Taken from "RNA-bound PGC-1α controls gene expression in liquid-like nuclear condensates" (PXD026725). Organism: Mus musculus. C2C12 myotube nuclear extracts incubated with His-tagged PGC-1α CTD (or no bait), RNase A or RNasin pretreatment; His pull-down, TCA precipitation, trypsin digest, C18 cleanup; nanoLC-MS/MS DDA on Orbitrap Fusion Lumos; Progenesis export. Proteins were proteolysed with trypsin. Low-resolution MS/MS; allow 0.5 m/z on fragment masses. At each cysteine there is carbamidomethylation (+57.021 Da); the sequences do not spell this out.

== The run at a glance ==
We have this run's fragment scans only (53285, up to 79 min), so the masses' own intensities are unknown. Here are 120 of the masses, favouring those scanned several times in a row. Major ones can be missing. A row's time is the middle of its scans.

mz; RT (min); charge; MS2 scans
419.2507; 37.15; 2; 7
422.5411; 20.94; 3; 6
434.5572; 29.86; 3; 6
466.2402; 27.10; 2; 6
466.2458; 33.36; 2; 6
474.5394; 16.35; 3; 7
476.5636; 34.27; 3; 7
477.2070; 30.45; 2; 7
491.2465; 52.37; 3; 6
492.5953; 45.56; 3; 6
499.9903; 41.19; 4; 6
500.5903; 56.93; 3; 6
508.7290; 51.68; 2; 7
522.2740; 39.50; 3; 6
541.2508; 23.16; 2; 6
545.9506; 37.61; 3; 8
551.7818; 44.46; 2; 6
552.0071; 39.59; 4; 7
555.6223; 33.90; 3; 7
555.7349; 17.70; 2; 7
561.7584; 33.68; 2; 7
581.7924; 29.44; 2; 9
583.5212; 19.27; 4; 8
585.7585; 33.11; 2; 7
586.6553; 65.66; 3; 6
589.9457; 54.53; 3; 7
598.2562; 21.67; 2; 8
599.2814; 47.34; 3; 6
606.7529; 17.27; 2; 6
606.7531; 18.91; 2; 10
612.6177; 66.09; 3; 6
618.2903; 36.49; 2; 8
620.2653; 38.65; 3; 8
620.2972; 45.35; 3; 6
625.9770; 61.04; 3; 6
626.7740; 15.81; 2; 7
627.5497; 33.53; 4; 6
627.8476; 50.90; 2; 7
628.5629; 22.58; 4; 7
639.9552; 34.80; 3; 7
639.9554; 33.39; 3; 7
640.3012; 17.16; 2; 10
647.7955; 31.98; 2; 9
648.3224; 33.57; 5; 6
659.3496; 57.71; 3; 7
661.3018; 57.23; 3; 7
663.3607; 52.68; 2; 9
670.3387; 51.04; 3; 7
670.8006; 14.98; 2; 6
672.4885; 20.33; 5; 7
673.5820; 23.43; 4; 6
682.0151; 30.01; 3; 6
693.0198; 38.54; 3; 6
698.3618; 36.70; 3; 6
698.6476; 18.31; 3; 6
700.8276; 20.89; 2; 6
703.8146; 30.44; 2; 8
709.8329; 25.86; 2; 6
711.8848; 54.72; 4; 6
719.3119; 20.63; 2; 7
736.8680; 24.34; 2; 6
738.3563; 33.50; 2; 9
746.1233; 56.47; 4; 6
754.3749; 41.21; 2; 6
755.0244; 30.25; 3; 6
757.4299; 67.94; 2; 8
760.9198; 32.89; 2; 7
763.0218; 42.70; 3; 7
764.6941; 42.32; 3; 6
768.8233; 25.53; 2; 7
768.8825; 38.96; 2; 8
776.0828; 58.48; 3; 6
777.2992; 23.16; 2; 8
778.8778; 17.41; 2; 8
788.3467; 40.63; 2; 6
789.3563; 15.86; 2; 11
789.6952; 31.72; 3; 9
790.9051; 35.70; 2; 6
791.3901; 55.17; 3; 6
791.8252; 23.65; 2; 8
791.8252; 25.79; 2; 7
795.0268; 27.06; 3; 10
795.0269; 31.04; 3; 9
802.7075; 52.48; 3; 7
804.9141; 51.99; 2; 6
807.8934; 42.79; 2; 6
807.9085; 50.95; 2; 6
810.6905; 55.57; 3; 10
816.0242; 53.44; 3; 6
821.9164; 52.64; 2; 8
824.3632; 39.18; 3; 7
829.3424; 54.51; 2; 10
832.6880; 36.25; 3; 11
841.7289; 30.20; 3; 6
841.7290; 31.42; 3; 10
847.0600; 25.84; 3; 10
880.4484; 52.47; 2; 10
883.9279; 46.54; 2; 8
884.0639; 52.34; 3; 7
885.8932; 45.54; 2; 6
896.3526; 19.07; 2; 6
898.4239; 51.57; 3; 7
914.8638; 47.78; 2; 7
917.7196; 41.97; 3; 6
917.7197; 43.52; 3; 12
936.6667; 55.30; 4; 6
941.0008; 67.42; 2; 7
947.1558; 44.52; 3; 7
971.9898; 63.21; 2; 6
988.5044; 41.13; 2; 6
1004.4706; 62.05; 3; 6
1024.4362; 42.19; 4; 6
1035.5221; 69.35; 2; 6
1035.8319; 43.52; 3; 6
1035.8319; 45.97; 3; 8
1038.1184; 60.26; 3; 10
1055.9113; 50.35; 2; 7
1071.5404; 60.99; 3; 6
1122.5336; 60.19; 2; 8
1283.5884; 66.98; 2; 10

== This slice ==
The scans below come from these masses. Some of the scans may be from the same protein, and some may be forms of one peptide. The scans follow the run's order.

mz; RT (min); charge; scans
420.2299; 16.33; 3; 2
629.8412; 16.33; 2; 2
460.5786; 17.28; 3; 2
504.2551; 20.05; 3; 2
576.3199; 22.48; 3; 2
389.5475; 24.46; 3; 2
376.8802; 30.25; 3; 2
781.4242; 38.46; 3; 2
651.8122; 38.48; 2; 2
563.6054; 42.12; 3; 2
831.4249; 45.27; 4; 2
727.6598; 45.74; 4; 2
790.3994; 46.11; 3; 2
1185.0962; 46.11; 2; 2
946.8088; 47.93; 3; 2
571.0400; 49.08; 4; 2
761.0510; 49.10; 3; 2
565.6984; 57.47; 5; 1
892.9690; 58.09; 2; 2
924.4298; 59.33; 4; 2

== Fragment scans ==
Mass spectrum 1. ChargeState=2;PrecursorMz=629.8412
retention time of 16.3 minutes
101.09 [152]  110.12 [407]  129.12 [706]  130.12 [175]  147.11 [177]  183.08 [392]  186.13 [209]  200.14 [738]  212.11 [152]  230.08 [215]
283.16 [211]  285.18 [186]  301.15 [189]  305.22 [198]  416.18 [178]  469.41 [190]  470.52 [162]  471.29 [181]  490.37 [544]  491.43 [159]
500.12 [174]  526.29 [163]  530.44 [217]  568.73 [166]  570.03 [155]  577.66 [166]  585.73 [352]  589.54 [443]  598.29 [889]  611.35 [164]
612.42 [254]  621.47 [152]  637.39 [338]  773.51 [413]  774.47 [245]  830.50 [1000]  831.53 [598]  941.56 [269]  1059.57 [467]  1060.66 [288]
Candidate sequences:
1) AQTQGPSVGKGTK, secure
Peak labels: 129.12 y1-18, 147.11 y1, 183.08 b2-17, 200.14 b2, 283.16 b3-18, 301.15 b3, 305.22 y3, 490.37 y5, 491.43 y5 isotope, 530.44 y11^2+, 589.54 y6, 773.51 y8, 774.47 y8 isotope, 830.50 y9, 831.53 y9 isotope, 941.56 y10-17, 1059.57 y11, 1060.66 y11 isotope

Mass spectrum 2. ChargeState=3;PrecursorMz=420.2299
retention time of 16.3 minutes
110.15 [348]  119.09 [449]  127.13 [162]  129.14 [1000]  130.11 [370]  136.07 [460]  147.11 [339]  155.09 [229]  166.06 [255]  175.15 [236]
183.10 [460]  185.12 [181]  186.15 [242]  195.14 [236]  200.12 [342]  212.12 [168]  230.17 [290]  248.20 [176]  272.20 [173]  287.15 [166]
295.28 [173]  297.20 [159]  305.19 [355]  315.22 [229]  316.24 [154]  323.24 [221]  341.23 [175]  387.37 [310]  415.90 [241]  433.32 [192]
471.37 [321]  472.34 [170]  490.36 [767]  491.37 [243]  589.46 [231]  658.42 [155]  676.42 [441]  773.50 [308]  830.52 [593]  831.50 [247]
The same neutral mass as scan 1, in a different charge state and at about the same time. The peaks in common include that scan's b2, y1, y3, y5, y6, y8 and y9.
Candidate sequences:
1) AQTQGPSVGKGTK, secure
Peak labels: 129.14 y1-18, 147.11 y1, 183.10 b2-17, 200.12 b2, 230.17 y2-18, 248.20 y2, 295.28 y6^2+, 305.19 y3, 387.37 y8^2+, 415.90 y9^2+, 433.32 y4, 490.36 y5, 491.37 y5 isotope, 589.46 y6, 658.42 y7-18, 676.42 y7, 773.50 y8, 830.52 y9, 831.50 y9 isotope

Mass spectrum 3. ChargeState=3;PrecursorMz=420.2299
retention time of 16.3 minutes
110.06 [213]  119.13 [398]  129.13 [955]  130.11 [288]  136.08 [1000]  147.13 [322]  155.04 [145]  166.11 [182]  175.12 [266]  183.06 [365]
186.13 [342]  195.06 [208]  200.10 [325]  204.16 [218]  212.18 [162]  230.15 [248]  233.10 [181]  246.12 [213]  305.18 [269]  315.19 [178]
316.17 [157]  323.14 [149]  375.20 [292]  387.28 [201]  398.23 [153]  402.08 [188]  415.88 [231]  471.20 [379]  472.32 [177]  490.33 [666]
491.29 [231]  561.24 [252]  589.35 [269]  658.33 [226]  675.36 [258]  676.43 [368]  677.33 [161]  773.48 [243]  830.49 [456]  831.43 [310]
Same precursor as scan 2 and at about the same time. Recurring here: scan 2's y3, y5, y6, y7, y8, y8^2+, y9 and y9^2+.
Candidate sequences:
1) AQTQGPSVGKGTK, secure
Peak labels: 129.13 y1-18, 147.13 y1, 183.06 b2-17, 200.10 b2, 230.15 y2-18, 305.18 y3, 387.28 y8^2+, 415.88 y9^2+, 490.33 y5, 491.29 y5 isotope, 589.35 y6, 676.43 y7, 677.33 y7 isotope, 773.48 y8, 830.49 y9, 831.43 y9 isotope

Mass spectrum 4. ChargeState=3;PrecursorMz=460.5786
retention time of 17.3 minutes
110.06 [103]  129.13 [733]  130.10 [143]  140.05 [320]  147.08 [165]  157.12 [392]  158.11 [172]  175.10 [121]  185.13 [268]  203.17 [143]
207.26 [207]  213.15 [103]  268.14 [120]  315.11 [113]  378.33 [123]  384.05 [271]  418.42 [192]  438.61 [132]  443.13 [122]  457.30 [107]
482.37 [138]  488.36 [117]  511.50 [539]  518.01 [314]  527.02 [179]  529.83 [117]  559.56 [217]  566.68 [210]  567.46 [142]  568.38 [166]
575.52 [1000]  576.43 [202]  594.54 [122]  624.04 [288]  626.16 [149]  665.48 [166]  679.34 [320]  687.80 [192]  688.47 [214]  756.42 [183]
Candidate sequences:
1) ETPCRAPPRPAK, secure
Peak labels: 129.13 y1-18, 147.08 y1, 203.17 a2, 213.15 b2-18, 315.11 y3, 384.05 y10^3+, 488.36 b4, 527.02 y9^2+, 568.38 y5, 575.52 y10^2+, 626.16 y11^2+ or b5-18, 665.48 y6

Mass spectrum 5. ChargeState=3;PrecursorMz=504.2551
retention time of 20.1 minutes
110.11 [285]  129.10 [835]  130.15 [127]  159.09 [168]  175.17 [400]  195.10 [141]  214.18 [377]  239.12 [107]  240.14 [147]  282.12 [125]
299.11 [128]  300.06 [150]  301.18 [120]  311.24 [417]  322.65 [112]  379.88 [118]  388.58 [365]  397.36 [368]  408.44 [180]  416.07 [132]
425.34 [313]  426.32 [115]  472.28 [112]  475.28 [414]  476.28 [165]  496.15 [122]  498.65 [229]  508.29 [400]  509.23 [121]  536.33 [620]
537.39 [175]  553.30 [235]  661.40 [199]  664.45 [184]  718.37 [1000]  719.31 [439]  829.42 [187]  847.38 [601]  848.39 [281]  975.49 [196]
Candidate sequences:
1) RGPPQKEGWGQDR, secure
Peak labels: 129.10 a1, 159.09 imm W, 175.17 y1, 214.18 b2, 311.24 b3, 397.36 b7^2+, 475.28 y4, 476.28 y4 isotope, 498.65 precursor-18^3+, 536.33 b5, 537.39 b5 isotope, 661.40 y5, 664.45 b6, 718.37 y6, 719.31 y6 isotope, 829.42 y7-18, 847.38 y7, 848.39 y7 isotope, 975.49 y8

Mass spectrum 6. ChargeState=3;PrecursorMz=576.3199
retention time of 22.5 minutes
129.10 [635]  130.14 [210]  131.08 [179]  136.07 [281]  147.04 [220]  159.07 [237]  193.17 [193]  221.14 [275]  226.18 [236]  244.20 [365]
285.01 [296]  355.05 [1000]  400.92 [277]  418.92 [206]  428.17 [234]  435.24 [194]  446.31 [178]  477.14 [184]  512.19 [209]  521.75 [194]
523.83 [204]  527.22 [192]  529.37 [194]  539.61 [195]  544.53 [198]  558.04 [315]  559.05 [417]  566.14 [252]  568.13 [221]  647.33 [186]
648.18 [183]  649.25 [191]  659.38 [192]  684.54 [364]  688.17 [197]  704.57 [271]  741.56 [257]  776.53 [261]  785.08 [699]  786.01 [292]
Candidate sequences:
1) GTSNATRIPAKTTPSPK, secure
Peak labels: 129.10 y1-18, 147.04 y1, 159.07 b2, 226.18 y2-18, 244.20 y2, 428.17 y4, 523.83 y15^3+, 529.37 y5, 649.25 y12^2+, 684.54 y13^2+, 688.17 b7, 741.56 y14^2+, 785.08 y15^2+

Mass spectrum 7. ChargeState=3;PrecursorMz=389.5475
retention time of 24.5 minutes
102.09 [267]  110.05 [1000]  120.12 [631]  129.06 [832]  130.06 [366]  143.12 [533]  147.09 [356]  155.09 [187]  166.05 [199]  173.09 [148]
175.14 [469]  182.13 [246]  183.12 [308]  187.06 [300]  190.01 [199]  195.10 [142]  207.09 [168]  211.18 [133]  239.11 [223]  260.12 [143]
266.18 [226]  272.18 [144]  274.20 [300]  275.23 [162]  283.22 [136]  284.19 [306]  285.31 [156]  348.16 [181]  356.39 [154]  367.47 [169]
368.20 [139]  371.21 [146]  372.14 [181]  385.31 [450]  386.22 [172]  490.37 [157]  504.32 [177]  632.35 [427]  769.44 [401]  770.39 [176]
Candidate sequences:
1) AVQVHQDTLR, probable
Peak labels: 110.05 imm H, 143.12 a2, 175.14 y1, 371.21 y3-18, 385.31 y6^2+, 504.32 y4, 632.35 y5, 769.44 y6, 770.39 y6 isotope

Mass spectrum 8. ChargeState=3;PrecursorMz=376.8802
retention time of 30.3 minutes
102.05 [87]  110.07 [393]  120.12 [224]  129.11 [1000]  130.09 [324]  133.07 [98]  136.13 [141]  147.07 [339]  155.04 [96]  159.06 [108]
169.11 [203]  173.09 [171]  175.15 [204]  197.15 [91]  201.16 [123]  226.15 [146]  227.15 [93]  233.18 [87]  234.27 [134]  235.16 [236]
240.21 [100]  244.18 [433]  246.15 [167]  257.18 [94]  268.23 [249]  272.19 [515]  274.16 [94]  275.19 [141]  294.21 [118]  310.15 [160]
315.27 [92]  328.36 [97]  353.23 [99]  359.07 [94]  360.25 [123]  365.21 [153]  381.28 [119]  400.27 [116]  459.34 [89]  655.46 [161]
Candidate sequences:
1) VKGDVDASLPK, probable
Peak labels: 129.11 y1-18, 147.07 y1, 226.15 y2-18, 244.18 y2, 257.18 a3, 268.23 b3-17, 365.21 y7^2+, 400.27 b4

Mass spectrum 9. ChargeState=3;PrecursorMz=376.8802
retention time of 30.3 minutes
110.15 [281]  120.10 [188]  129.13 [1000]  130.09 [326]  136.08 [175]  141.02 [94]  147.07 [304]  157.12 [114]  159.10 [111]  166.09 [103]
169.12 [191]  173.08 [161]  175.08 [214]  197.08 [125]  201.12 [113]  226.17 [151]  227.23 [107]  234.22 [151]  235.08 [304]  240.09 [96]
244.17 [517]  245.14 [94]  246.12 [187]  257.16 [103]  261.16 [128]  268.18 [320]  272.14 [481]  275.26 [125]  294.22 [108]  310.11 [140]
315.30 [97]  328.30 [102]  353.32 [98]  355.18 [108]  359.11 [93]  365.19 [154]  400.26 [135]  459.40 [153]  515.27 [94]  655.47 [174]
The same precursor as scan 8 and at about the same time. Recurring here: that scan's b4, y1, y2 and y7^2+.
Candidate sequences:
1) VKGDVDASLPK, probable
Peak labels: 129.13 y1-18, 147.07 y1, 226.17 y2-18, 244.17 y2, 257.16 a3, 268.18 b3-17, 365.19 y7^2+, 400.26 b4, 515.27 y5 or y10^2+

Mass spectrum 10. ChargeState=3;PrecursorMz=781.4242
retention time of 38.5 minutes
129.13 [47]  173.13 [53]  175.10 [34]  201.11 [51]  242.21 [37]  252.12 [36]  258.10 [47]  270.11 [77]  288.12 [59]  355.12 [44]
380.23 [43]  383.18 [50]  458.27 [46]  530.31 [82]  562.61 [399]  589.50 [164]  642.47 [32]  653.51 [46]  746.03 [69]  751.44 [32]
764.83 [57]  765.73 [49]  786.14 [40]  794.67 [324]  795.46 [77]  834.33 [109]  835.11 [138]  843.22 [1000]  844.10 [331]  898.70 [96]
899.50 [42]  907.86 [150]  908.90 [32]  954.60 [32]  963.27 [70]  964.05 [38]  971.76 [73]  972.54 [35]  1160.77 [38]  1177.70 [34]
Candidate sequences:
1) EASLQEPPGKQPAAGLPGRPVSR, secure
Peak labels: 173.13 a2, 175.10 y1, 201.11 b2, 270.11 b3-18, 288.12 b3, 383.18 b4-18, 458.27 y4, 530.31 y16^3+, 562.61 y17^3+, 589.50 y12^2+, 746.03 y15^2+, 751.44 y7-17, 794.67 y16^2+, 834.33 b8-18 or y17-18^2+, 843.22 y17^2+, 898.70 y18-18^2+, 907.86 y18^2+, 971.76 y19^2+, 1177.70 y12

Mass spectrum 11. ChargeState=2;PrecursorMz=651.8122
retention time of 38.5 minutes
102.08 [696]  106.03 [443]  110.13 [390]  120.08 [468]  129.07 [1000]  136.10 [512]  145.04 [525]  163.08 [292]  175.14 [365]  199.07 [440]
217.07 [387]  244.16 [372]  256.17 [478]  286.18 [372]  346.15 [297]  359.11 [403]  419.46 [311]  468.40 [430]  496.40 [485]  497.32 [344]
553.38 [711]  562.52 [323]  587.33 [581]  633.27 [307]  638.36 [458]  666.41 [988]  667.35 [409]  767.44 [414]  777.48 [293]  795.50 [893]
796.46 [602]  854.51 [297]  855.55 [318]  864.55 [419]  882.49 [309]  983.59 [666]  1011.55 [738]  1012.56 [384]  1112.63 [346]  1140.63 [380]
Candidate sequences:
1) REPLGLESEEGS, secure
Peak labels: 106.03 y1, 129.07 a1, 163.08 y2, 286.18 b2, 496.40 b4, 553.38 b5, 666.41 b6, 667.35 b6 isotope, 777.48 b7-18, 795.50 b7, 854.51 a8, 882.49 b8, 1011.55 b9, 1012.56 b9 isotope, 1140.63 b10

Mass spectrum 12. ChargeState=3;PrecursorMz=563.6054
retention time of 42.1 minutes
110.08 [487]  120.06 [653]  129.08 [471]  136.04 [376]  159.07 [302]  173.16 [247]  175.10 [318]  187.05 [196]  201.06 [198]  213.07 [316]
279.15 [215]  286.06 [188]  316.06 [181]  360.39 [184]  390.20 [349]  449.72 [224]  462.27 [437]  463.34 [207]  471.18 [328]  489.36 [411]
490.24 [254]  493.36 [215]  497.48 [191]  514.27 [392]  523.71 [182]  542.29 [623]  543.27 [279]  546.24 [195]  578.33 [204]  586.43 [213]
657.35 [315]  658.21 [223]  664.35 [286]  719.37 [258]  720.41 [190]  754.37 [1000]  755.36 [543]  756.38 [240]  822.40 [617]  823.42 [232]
Candidate sequences:
1) REGQAPDLGTSDWTR, secure
Peak labels: 129.08 a1, 159.07 imm W, 175.10 y1, 286.06 b2, 462.27 y3, 471.18 b4, 542.29 b5, 543.27 b5 isotope, 664.35 y5, 754.37 b7, 755.36 b7 isotope, 822.40 y7, 823.42 y7 isotope

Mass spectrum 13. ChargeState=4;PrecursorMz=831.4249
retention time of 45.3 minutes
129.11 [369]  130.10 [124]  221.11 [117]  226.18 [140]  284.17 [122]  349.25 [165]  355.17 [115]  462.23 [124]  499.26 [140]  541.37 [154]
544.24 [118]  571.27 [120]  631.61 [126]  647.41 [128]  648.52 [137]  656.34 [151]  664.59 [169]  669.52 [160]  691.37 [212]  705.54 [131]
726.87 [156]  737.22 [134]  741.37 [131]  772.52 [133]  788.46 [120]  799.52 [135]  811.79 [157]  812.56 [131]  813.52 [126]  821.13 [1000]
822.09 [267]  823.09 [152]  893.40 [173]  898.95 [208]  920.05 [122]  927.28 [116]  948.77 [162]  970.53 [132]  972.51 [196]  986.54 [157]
Candidate sequences:
1) ASTPKEQDLEGATVVGVPGEEQKAQTQGPSVGK, probable
Peak labels: 129.11 y1-18, 544.24 y6, 772.52 y15^2+, 821.13 y16^2+, 898.95 y18^2+, 927.28 b27^3+, 948.77 y19^2+, 970.53 b9, 972.51 y10

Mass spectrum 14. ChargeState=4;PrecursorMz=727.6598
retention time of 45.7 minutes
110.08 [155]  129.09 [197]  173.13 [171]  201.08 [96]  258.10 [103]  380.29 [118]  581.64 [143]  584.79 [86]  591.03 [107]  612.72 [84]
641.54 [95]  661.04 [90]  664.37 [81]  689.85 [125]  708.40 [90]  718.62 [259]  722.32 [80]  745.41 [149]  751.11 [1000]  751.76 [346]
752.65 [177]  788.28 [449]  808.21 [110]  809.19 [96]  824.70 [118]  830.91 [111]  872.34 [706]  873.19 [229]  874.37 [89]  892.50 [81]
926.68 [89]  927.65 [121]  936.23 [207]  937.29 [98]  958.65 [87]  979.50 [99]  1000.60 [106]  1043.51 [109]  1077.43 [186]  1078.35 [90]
Relative to scan 10, the neutral mass is about 565.36 Da heavier. Recurring here: scan 10's b2. Moved by the same mass, divided by the ion's charge: that scan's y12^2+ to 872.34 (y17^2+ here), y16^2+ to 1077.43 (y21^2+ here), y16^3+ to 718.62 (y21^3+ here), y17^3+ to 751.11 (y22^3+ here).
Candidate sequences:
1) EASLQEPPGKQPAAGLPGRPVSRVPQLK, probable
Peak labels: 129.09 y1-18, 173.13 a2, 201.08 b2, 718.62 y21^3+, 751.11 y22^3+, 788.28 y15^2+ or b16^2+, 872.34 y17^2+, 892.50 b9-17, 926.68 y8, 936.23 y18^2+, 1000.60 y19^2+, 1077.43 y21^2+

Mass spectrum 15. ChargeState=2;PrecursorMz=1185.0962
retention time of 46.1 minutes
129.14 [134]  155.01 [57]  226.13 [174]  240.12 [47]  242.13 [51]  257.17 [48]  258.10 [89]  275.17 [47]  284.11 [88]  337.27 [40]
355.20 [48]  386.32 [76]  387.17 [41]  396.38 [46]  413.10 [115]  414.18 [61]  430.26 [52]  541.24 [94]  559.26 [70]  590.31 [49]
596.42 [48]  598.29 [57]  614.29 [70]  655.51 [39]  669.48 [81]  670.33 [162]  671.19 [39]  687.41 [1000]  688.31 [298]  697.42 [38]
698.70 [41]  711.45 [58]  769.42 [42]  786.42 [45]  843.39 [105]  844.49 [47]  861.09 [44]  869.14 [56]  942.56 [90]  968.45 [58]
Candidate sequences:
1) ASTPKEQDLEGATVVGVPGEEQK, probable
Peak labels: 129.14 y1-18, 242.13 b3-18, 257.17 y2-18, 258.10 y2-17, 275.17 y2, 386.32 y3-18, 590.31 y5, 596.42 b6-18, 614.29 b6, 669.48 y6-18, 670.33 y6-17, 671.19 y6-17 isotope, 687.41 y6, 688.31 y6 isotope, 769.42 y7-17, 786.42 y7, 843.39 y8, 844.49 y8 isotope, 942.56 y9

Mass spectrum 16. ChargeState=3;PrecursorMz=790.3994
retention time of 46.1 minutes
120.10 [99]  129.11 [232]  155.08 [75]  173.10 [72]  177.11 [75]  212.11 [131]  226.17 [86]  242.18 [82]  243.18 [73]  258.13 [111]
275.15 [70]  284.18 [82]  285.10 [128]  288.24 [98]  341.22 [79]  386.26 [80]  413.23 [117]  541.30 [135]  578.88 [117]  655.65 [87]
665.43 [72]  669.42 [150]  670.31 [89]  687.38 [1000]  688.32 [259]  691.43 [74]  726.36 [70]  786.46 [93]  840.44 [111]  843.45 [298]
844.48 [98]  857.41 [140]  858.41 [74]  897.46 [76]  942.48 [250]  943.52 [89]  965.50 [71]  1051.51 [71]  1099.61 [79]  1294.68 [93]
Same neutral mass as scan 15, in a different charge state and at about the same time. The peaks in common include that scan's y2, y6, y7, y8 and y9.
Candidate sequences:
1) ASTPKEQDLEGATVVGVPGEEQK, probable
Peak labels: 129.11 y1-18, 242.18 b3-18, 258.13 y2-17, 275.15 y2, 386.26 y3-18, 578.88 b11^2+, 669.42 y6-18, 687.38 y6, 688.32 y6 isotope, 691.43 y14-18^2+, 786.46 y7, 840.44 b8-17, 843.45 y8, 844.48 y8 isotope, 857.41 b8, 858.41 b8 isotope, 942.48 y9, 943.52 y9 isotope, 1099.61 b10

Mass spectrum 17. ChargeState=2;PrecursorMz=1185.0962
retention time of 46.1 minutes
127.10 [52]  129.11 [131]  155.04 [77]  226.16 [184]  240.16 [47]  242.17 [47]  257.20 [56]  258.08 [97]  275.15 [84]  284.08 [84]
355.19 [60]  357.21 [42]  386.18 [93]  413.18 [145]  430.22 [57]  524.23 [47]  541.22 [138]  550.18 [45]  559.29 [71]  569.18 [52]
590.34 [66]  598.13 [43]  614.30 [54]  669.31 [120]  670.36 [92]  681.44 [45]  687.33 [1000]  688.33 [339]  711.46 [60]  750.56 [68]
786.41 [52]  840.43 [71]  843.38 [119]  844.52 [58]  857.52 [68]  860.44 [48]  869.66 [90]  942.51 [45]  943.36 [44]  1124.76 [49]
The same precursor as scan 15 and at about the same time. Recurring here: scan 15's b6, y2, y5, y6, y7 and y8.
Candidate sequences:
1) ASTPKEQDLEGATVVGVPGEEQK, probable
Peak labels: 129.11 y1-18, 242.17 b3-18, 257.20 y2-18, 258.08 y2-17, 275.15 y2, 357.21 b4, 386.18 y3-18, 590.34 y5, 614.30 b6, 669.31 y6-18, 687.33 y6, 688.33 y6 isotope, 786.41 y7, 840.43 b8-17, 843.38 y8, 844.52 y8 isotope, 857.52 b8, 869.66 y17-18^2+

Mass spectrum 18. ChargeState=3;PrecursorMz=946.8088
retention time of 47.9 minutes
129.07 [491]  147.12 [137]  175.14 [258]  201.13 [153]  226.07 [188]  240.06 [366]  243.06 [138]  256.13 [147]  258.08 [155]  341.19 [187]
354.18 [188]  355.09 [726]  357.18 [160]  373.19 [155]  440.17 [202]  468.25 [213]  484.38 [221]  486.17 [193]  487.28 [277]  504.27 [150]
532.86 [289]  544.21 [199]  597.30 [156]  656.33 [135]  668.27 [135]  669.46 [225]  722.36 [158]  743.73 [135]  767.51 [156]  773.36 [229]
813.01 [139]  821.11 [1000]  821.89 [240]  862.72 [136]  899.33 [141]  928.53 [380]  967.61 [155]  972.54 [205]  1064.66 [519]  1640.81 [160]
Relative to scan 13, the neutral mass is about 484.27 Da lighter. Recurring here: scan 13's y6, y10, y16^2+ and y18^2+. Moved by the same mass: that scan's b9 to 486.17 (b4 here).
Candidate sequences:
1) EQDLEGATVVGVPGEEQKAQTQGPSVGK, probable
Peak labels: 129.07 y1-18, 147.12 y1, 240.06 b2-18, 258.08 b2, 355.09 b3-18, 373.19 b3 or y4-17, 468.25 b4-18, 486.17 b4, 487.28 y5, 544.21 y6, 597.30 b5-18, 668.27 b14-18^2+ or b14-17^2+, 743.73 y14^2+, 773.36 y8, 821.11 y16^2+, 899.33 y18^2+, 972.54 y10, 1640.81 y16

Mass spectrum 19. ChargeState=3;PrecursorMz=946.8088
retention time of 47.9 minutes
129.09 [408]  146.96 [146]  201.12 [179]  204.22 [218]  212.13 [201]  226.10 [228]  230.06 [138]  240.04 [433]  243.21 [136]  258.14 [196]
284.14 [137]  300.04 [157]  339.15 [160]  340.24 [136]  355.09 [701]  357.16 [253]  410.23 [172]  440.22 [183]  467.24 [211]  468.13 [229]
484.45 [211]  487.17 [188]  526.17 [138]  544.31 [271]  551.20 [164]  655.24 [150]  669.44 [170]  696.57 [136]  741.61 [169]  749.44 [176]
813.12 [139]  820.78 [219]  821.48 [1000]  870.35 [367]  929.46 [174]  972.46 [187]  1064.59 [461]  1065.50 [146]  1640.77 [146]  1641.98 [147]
Same precursor as scan 18 and at about the same time. The peaks in common include that scan's b2, y1, y6, y10, y16 and y16^2+.
Candidate sequences:
1) EQDLEGATVVGVPGEEQKAQTQGPSVGK, probable
Peak labels: 129.09 y1-18, 146.96 y1, 204.22 y2, 230.06 a2, 240.04 b2-18, 258.14 b2, 355.09 b3-18, 468.13 b4-18, 487.17 y5 or y10^2+, 544.31 y6, 655.24 b6-17, 741.61 b15^2+, 820.78 y16^2+, 870.35 y17^2+ or b17^2+, 972.46 y10, 1640.77 y16

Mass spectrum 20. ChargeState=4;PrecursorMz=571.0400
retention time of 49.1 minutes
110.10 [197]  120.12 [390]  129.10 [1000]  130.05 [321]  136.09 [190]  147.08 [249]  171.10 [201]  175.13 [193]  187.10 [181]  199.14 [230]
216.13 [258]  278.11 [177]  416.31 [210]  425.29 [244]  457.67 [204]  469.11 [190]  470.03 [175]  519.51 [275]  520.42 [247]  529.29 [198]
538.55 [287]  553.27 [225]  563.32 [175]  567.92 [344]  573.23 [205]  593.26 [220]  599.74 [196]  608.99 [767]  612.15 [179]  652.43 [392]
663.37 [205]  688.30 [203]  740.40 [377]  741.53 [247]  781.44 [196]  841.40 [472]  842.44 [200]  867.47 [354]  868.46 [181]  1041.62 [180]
Candidate sequences:
1) SKAELSEEKVDPTSQNLFMK, secure
Peak labels: 120.12 imm F, 129.10 y1-18, 147.08 y1, 199.14 b2-17, 216.13 b2, 278.11 y2, 416.31 b4, 425.29 y3, 529.29 b5, 608.99 b11^2+, 652.43 y5, 867.47 y7, 868.46 y7 isotope

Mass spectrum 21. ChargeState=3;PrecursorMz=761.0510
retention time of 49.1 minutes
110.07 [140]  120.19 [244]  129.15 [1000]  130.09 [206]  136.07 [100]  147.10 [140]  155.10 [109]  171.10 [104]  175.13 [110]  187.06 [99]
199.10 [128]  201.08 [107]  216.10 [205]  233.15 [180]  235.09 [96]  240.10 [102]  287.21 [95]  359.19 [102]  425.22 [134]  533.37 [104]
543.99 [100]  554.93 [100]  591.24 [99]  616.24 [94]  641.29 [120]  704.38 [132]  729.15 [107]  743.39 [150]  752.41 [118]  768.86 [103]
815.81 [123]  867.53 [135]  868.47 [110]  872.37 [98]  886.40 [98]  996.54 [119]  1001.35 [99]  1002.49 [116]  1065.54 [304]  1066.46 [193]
The same neutral mass as scan 20, at another charge and at about the same time. Recurring here: that scan's b2, y1, y3 and y7.
Candidate sequences:
1) SKAELSEEKVDPTSQNLFMK, secure
Peak labels: 120.19 imm F, 129.15 y1-18, 147.10 y1, 199.10 b2-17, 216.10 b2, 287.21 b3, 425.22 y3, 533.37 y9^2+, 591.24 y10^2+, 616.24 b6, 704.38 y12^2+, 768.86 y13^2+, 815.81 b15^2+, 867.53 y7, 872.37 b16^2+, 1002.49 b9 or b18^2+, 1065.54 y9, 1066.46 y9 isotope

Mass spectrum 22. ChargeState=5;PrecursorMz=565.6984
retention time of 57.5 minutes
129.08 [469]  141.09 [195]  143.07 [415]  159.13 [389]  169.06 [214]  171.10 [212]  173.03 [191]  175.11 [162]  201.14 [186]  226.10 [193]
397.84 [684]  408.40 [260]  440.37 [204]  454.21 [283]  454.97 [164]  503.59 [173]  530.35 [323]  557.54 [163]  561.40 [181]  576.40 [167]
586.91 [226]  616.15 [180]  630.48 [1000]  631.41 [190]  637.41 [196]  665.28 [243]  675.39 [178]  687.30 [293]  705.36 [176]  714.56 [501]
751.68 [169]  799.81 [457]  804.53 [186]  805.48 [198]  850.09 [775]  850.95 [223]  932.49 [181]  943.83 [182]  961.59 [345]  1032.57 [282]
Candidate sequences:
1) AVATLQGEGLSVTGIVCHVGKAEDREK, probable
Peak labels: 129.08 y1-18, 143.07 a2, 171.10 b2, 714.56 y12^2+, 799.81 y14^2+, 850.09 y15^2+, 932.49 y8

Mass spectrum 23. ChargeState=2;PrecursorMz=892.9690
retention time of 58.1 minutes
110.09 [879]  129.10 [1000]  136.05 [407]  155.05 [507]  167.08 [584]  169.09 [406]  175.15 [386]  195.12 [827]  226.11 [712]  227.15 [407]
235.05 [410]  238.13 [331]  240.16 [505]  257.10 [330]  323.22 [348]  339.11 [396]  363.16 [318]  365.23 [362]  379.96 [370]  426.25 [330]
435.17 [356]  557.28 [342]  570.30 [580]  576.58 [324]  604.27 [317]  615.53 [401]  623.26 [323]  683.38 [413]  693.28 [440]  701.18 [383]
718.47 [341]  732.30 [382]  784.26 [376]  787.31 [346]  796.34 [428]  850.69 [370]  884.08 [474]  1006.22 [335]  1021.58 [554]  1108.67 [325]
Candidate sequences:
1) QQVSSM[Oxidation]SGAPLLPQGLR, probable
Peak labels: 175.15 y1, 257.10 b2, 339.11 b3-17, 570.30 y5, 683.38 y6, 796.34 y7, 884.08 precursor-18^2+, 1021.58 y10, 1108.67 y11

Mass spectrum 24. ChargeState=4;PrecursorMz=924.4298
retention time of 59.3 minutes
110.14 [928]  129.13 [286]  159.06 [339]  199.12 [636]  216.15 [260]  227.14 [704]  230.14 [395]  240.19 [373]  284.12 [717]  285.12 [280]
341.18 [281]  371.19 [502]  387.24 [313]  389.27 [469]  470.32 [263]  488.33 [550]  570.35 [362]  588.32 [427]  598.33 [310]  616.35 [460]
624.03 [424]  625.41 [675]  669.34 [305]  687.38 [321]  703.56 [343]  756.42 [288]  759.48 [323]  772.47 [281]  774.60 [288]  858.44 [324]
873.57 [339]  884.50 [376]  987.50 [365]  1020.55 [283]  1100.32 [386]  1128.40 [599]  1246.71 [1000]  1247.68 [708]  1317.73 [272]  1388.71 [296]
Candidate sequences:
1) VSAETQASQPEGPGTGPMEEGHEAAPEFTFHVEIK, probable
Peak labels: 110.14 imm H, 129.13 y1-18, 159.06 a2, 230.14 a3, 240.19 b3-18, 387.24 b4, 389.27 y3, 470.32 b5-18 or y4-18, 488.33 y4, 598.33 b6-18, 616.35 b6, 624.03 y10^2+, 625.41 y5, 669.34 b7-18, 687.38 b7, 756.42 b8-18, 759.48 y13^2+, 772.47 y6, 774.60 b8, 873.57 y7, 884.50 b9-18, 1020.55 y8, 1128.40 y20^2+, 1246.71 y10, 1247.68 y10 isotope, 1317.73 y11, 1388.71 y12

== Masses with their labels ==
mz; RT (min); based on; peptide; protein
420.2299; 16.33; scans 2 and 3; AQTQGPSVGKGTK; Mapt
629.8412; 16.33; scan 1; AQTQGPSVGKGTK; Mapt
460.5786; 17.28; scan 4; ETPCRAPPRPAK; Sh3pxd2b
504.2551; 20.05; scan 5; RGPPQKEGWGQDR; Mapt
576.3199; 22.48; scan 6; GTSNATRIPAKTTPSPK; Mapt
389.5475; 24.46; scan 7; AVQVHQDTLR; -
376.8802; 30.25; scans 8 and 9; VKGDVDASLPK; Ahnak
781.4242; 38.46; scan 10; EASLQEPPGKQPAAGLPGRPVSR; Mapt
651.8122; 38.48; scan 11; REPLGLESEEGS; Rnf25
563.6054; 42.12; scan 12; REGQAPDLGTSDWTR; Mapt
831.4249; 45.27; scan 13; ASTPKEQDLEGATVVGVPGEEQKAQTQGPSVGK; Mapt
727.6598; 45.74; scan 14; EASLQEPPGKQPAAGLPGRPVSRVPQLK; Mapt
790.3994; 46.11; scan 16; ASTPKEQDLEGATVVGVPGEEQK; Mapt
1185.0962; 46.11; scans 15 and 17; ASTPKEQDLEGATVVGVPGEEQK; Mapt
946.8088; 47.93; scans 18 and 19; EQDLEGATVVGVPGEEQKAQTQGPSVGK; Mapt
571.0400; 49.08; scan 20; SKAELSEEKVDPTSQNLFMK; Sh3pxd2b
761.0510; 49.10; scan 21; SKAELSEEKVDPTSQNLFMK; Sh3pxd2b
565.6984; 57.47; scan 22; AVATLQGEGLSVTGIVCHVGKAEDREK; Dhrs4
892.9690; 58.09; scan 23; QQVSSM[Oxidation]SGAPLLPQGLR; Mapt
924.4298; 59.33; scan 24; VSAETQASQPEGPGTGPMEEGHEAAPEFTFHVEIK; Mapt

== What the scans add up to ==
- Scans 1, 2, 3, 5, 6, 10, 12, 13, 14, 15, 16, 17, 18, 19, 23 and 24: 11 peptides of Microtubule-associated protein tau (Mapt, P10637). These scans cover residues 116-147, 173-185, 252-350 and 456-472 of its 733 residues.
- Scans 4, 20 and 21: 2 peptides of SH3 and PX domain-containing protein 2B (Sh3pxd2b, A2AAY5). These scans cover residues 615-634 and 720-731 of its 908 residues.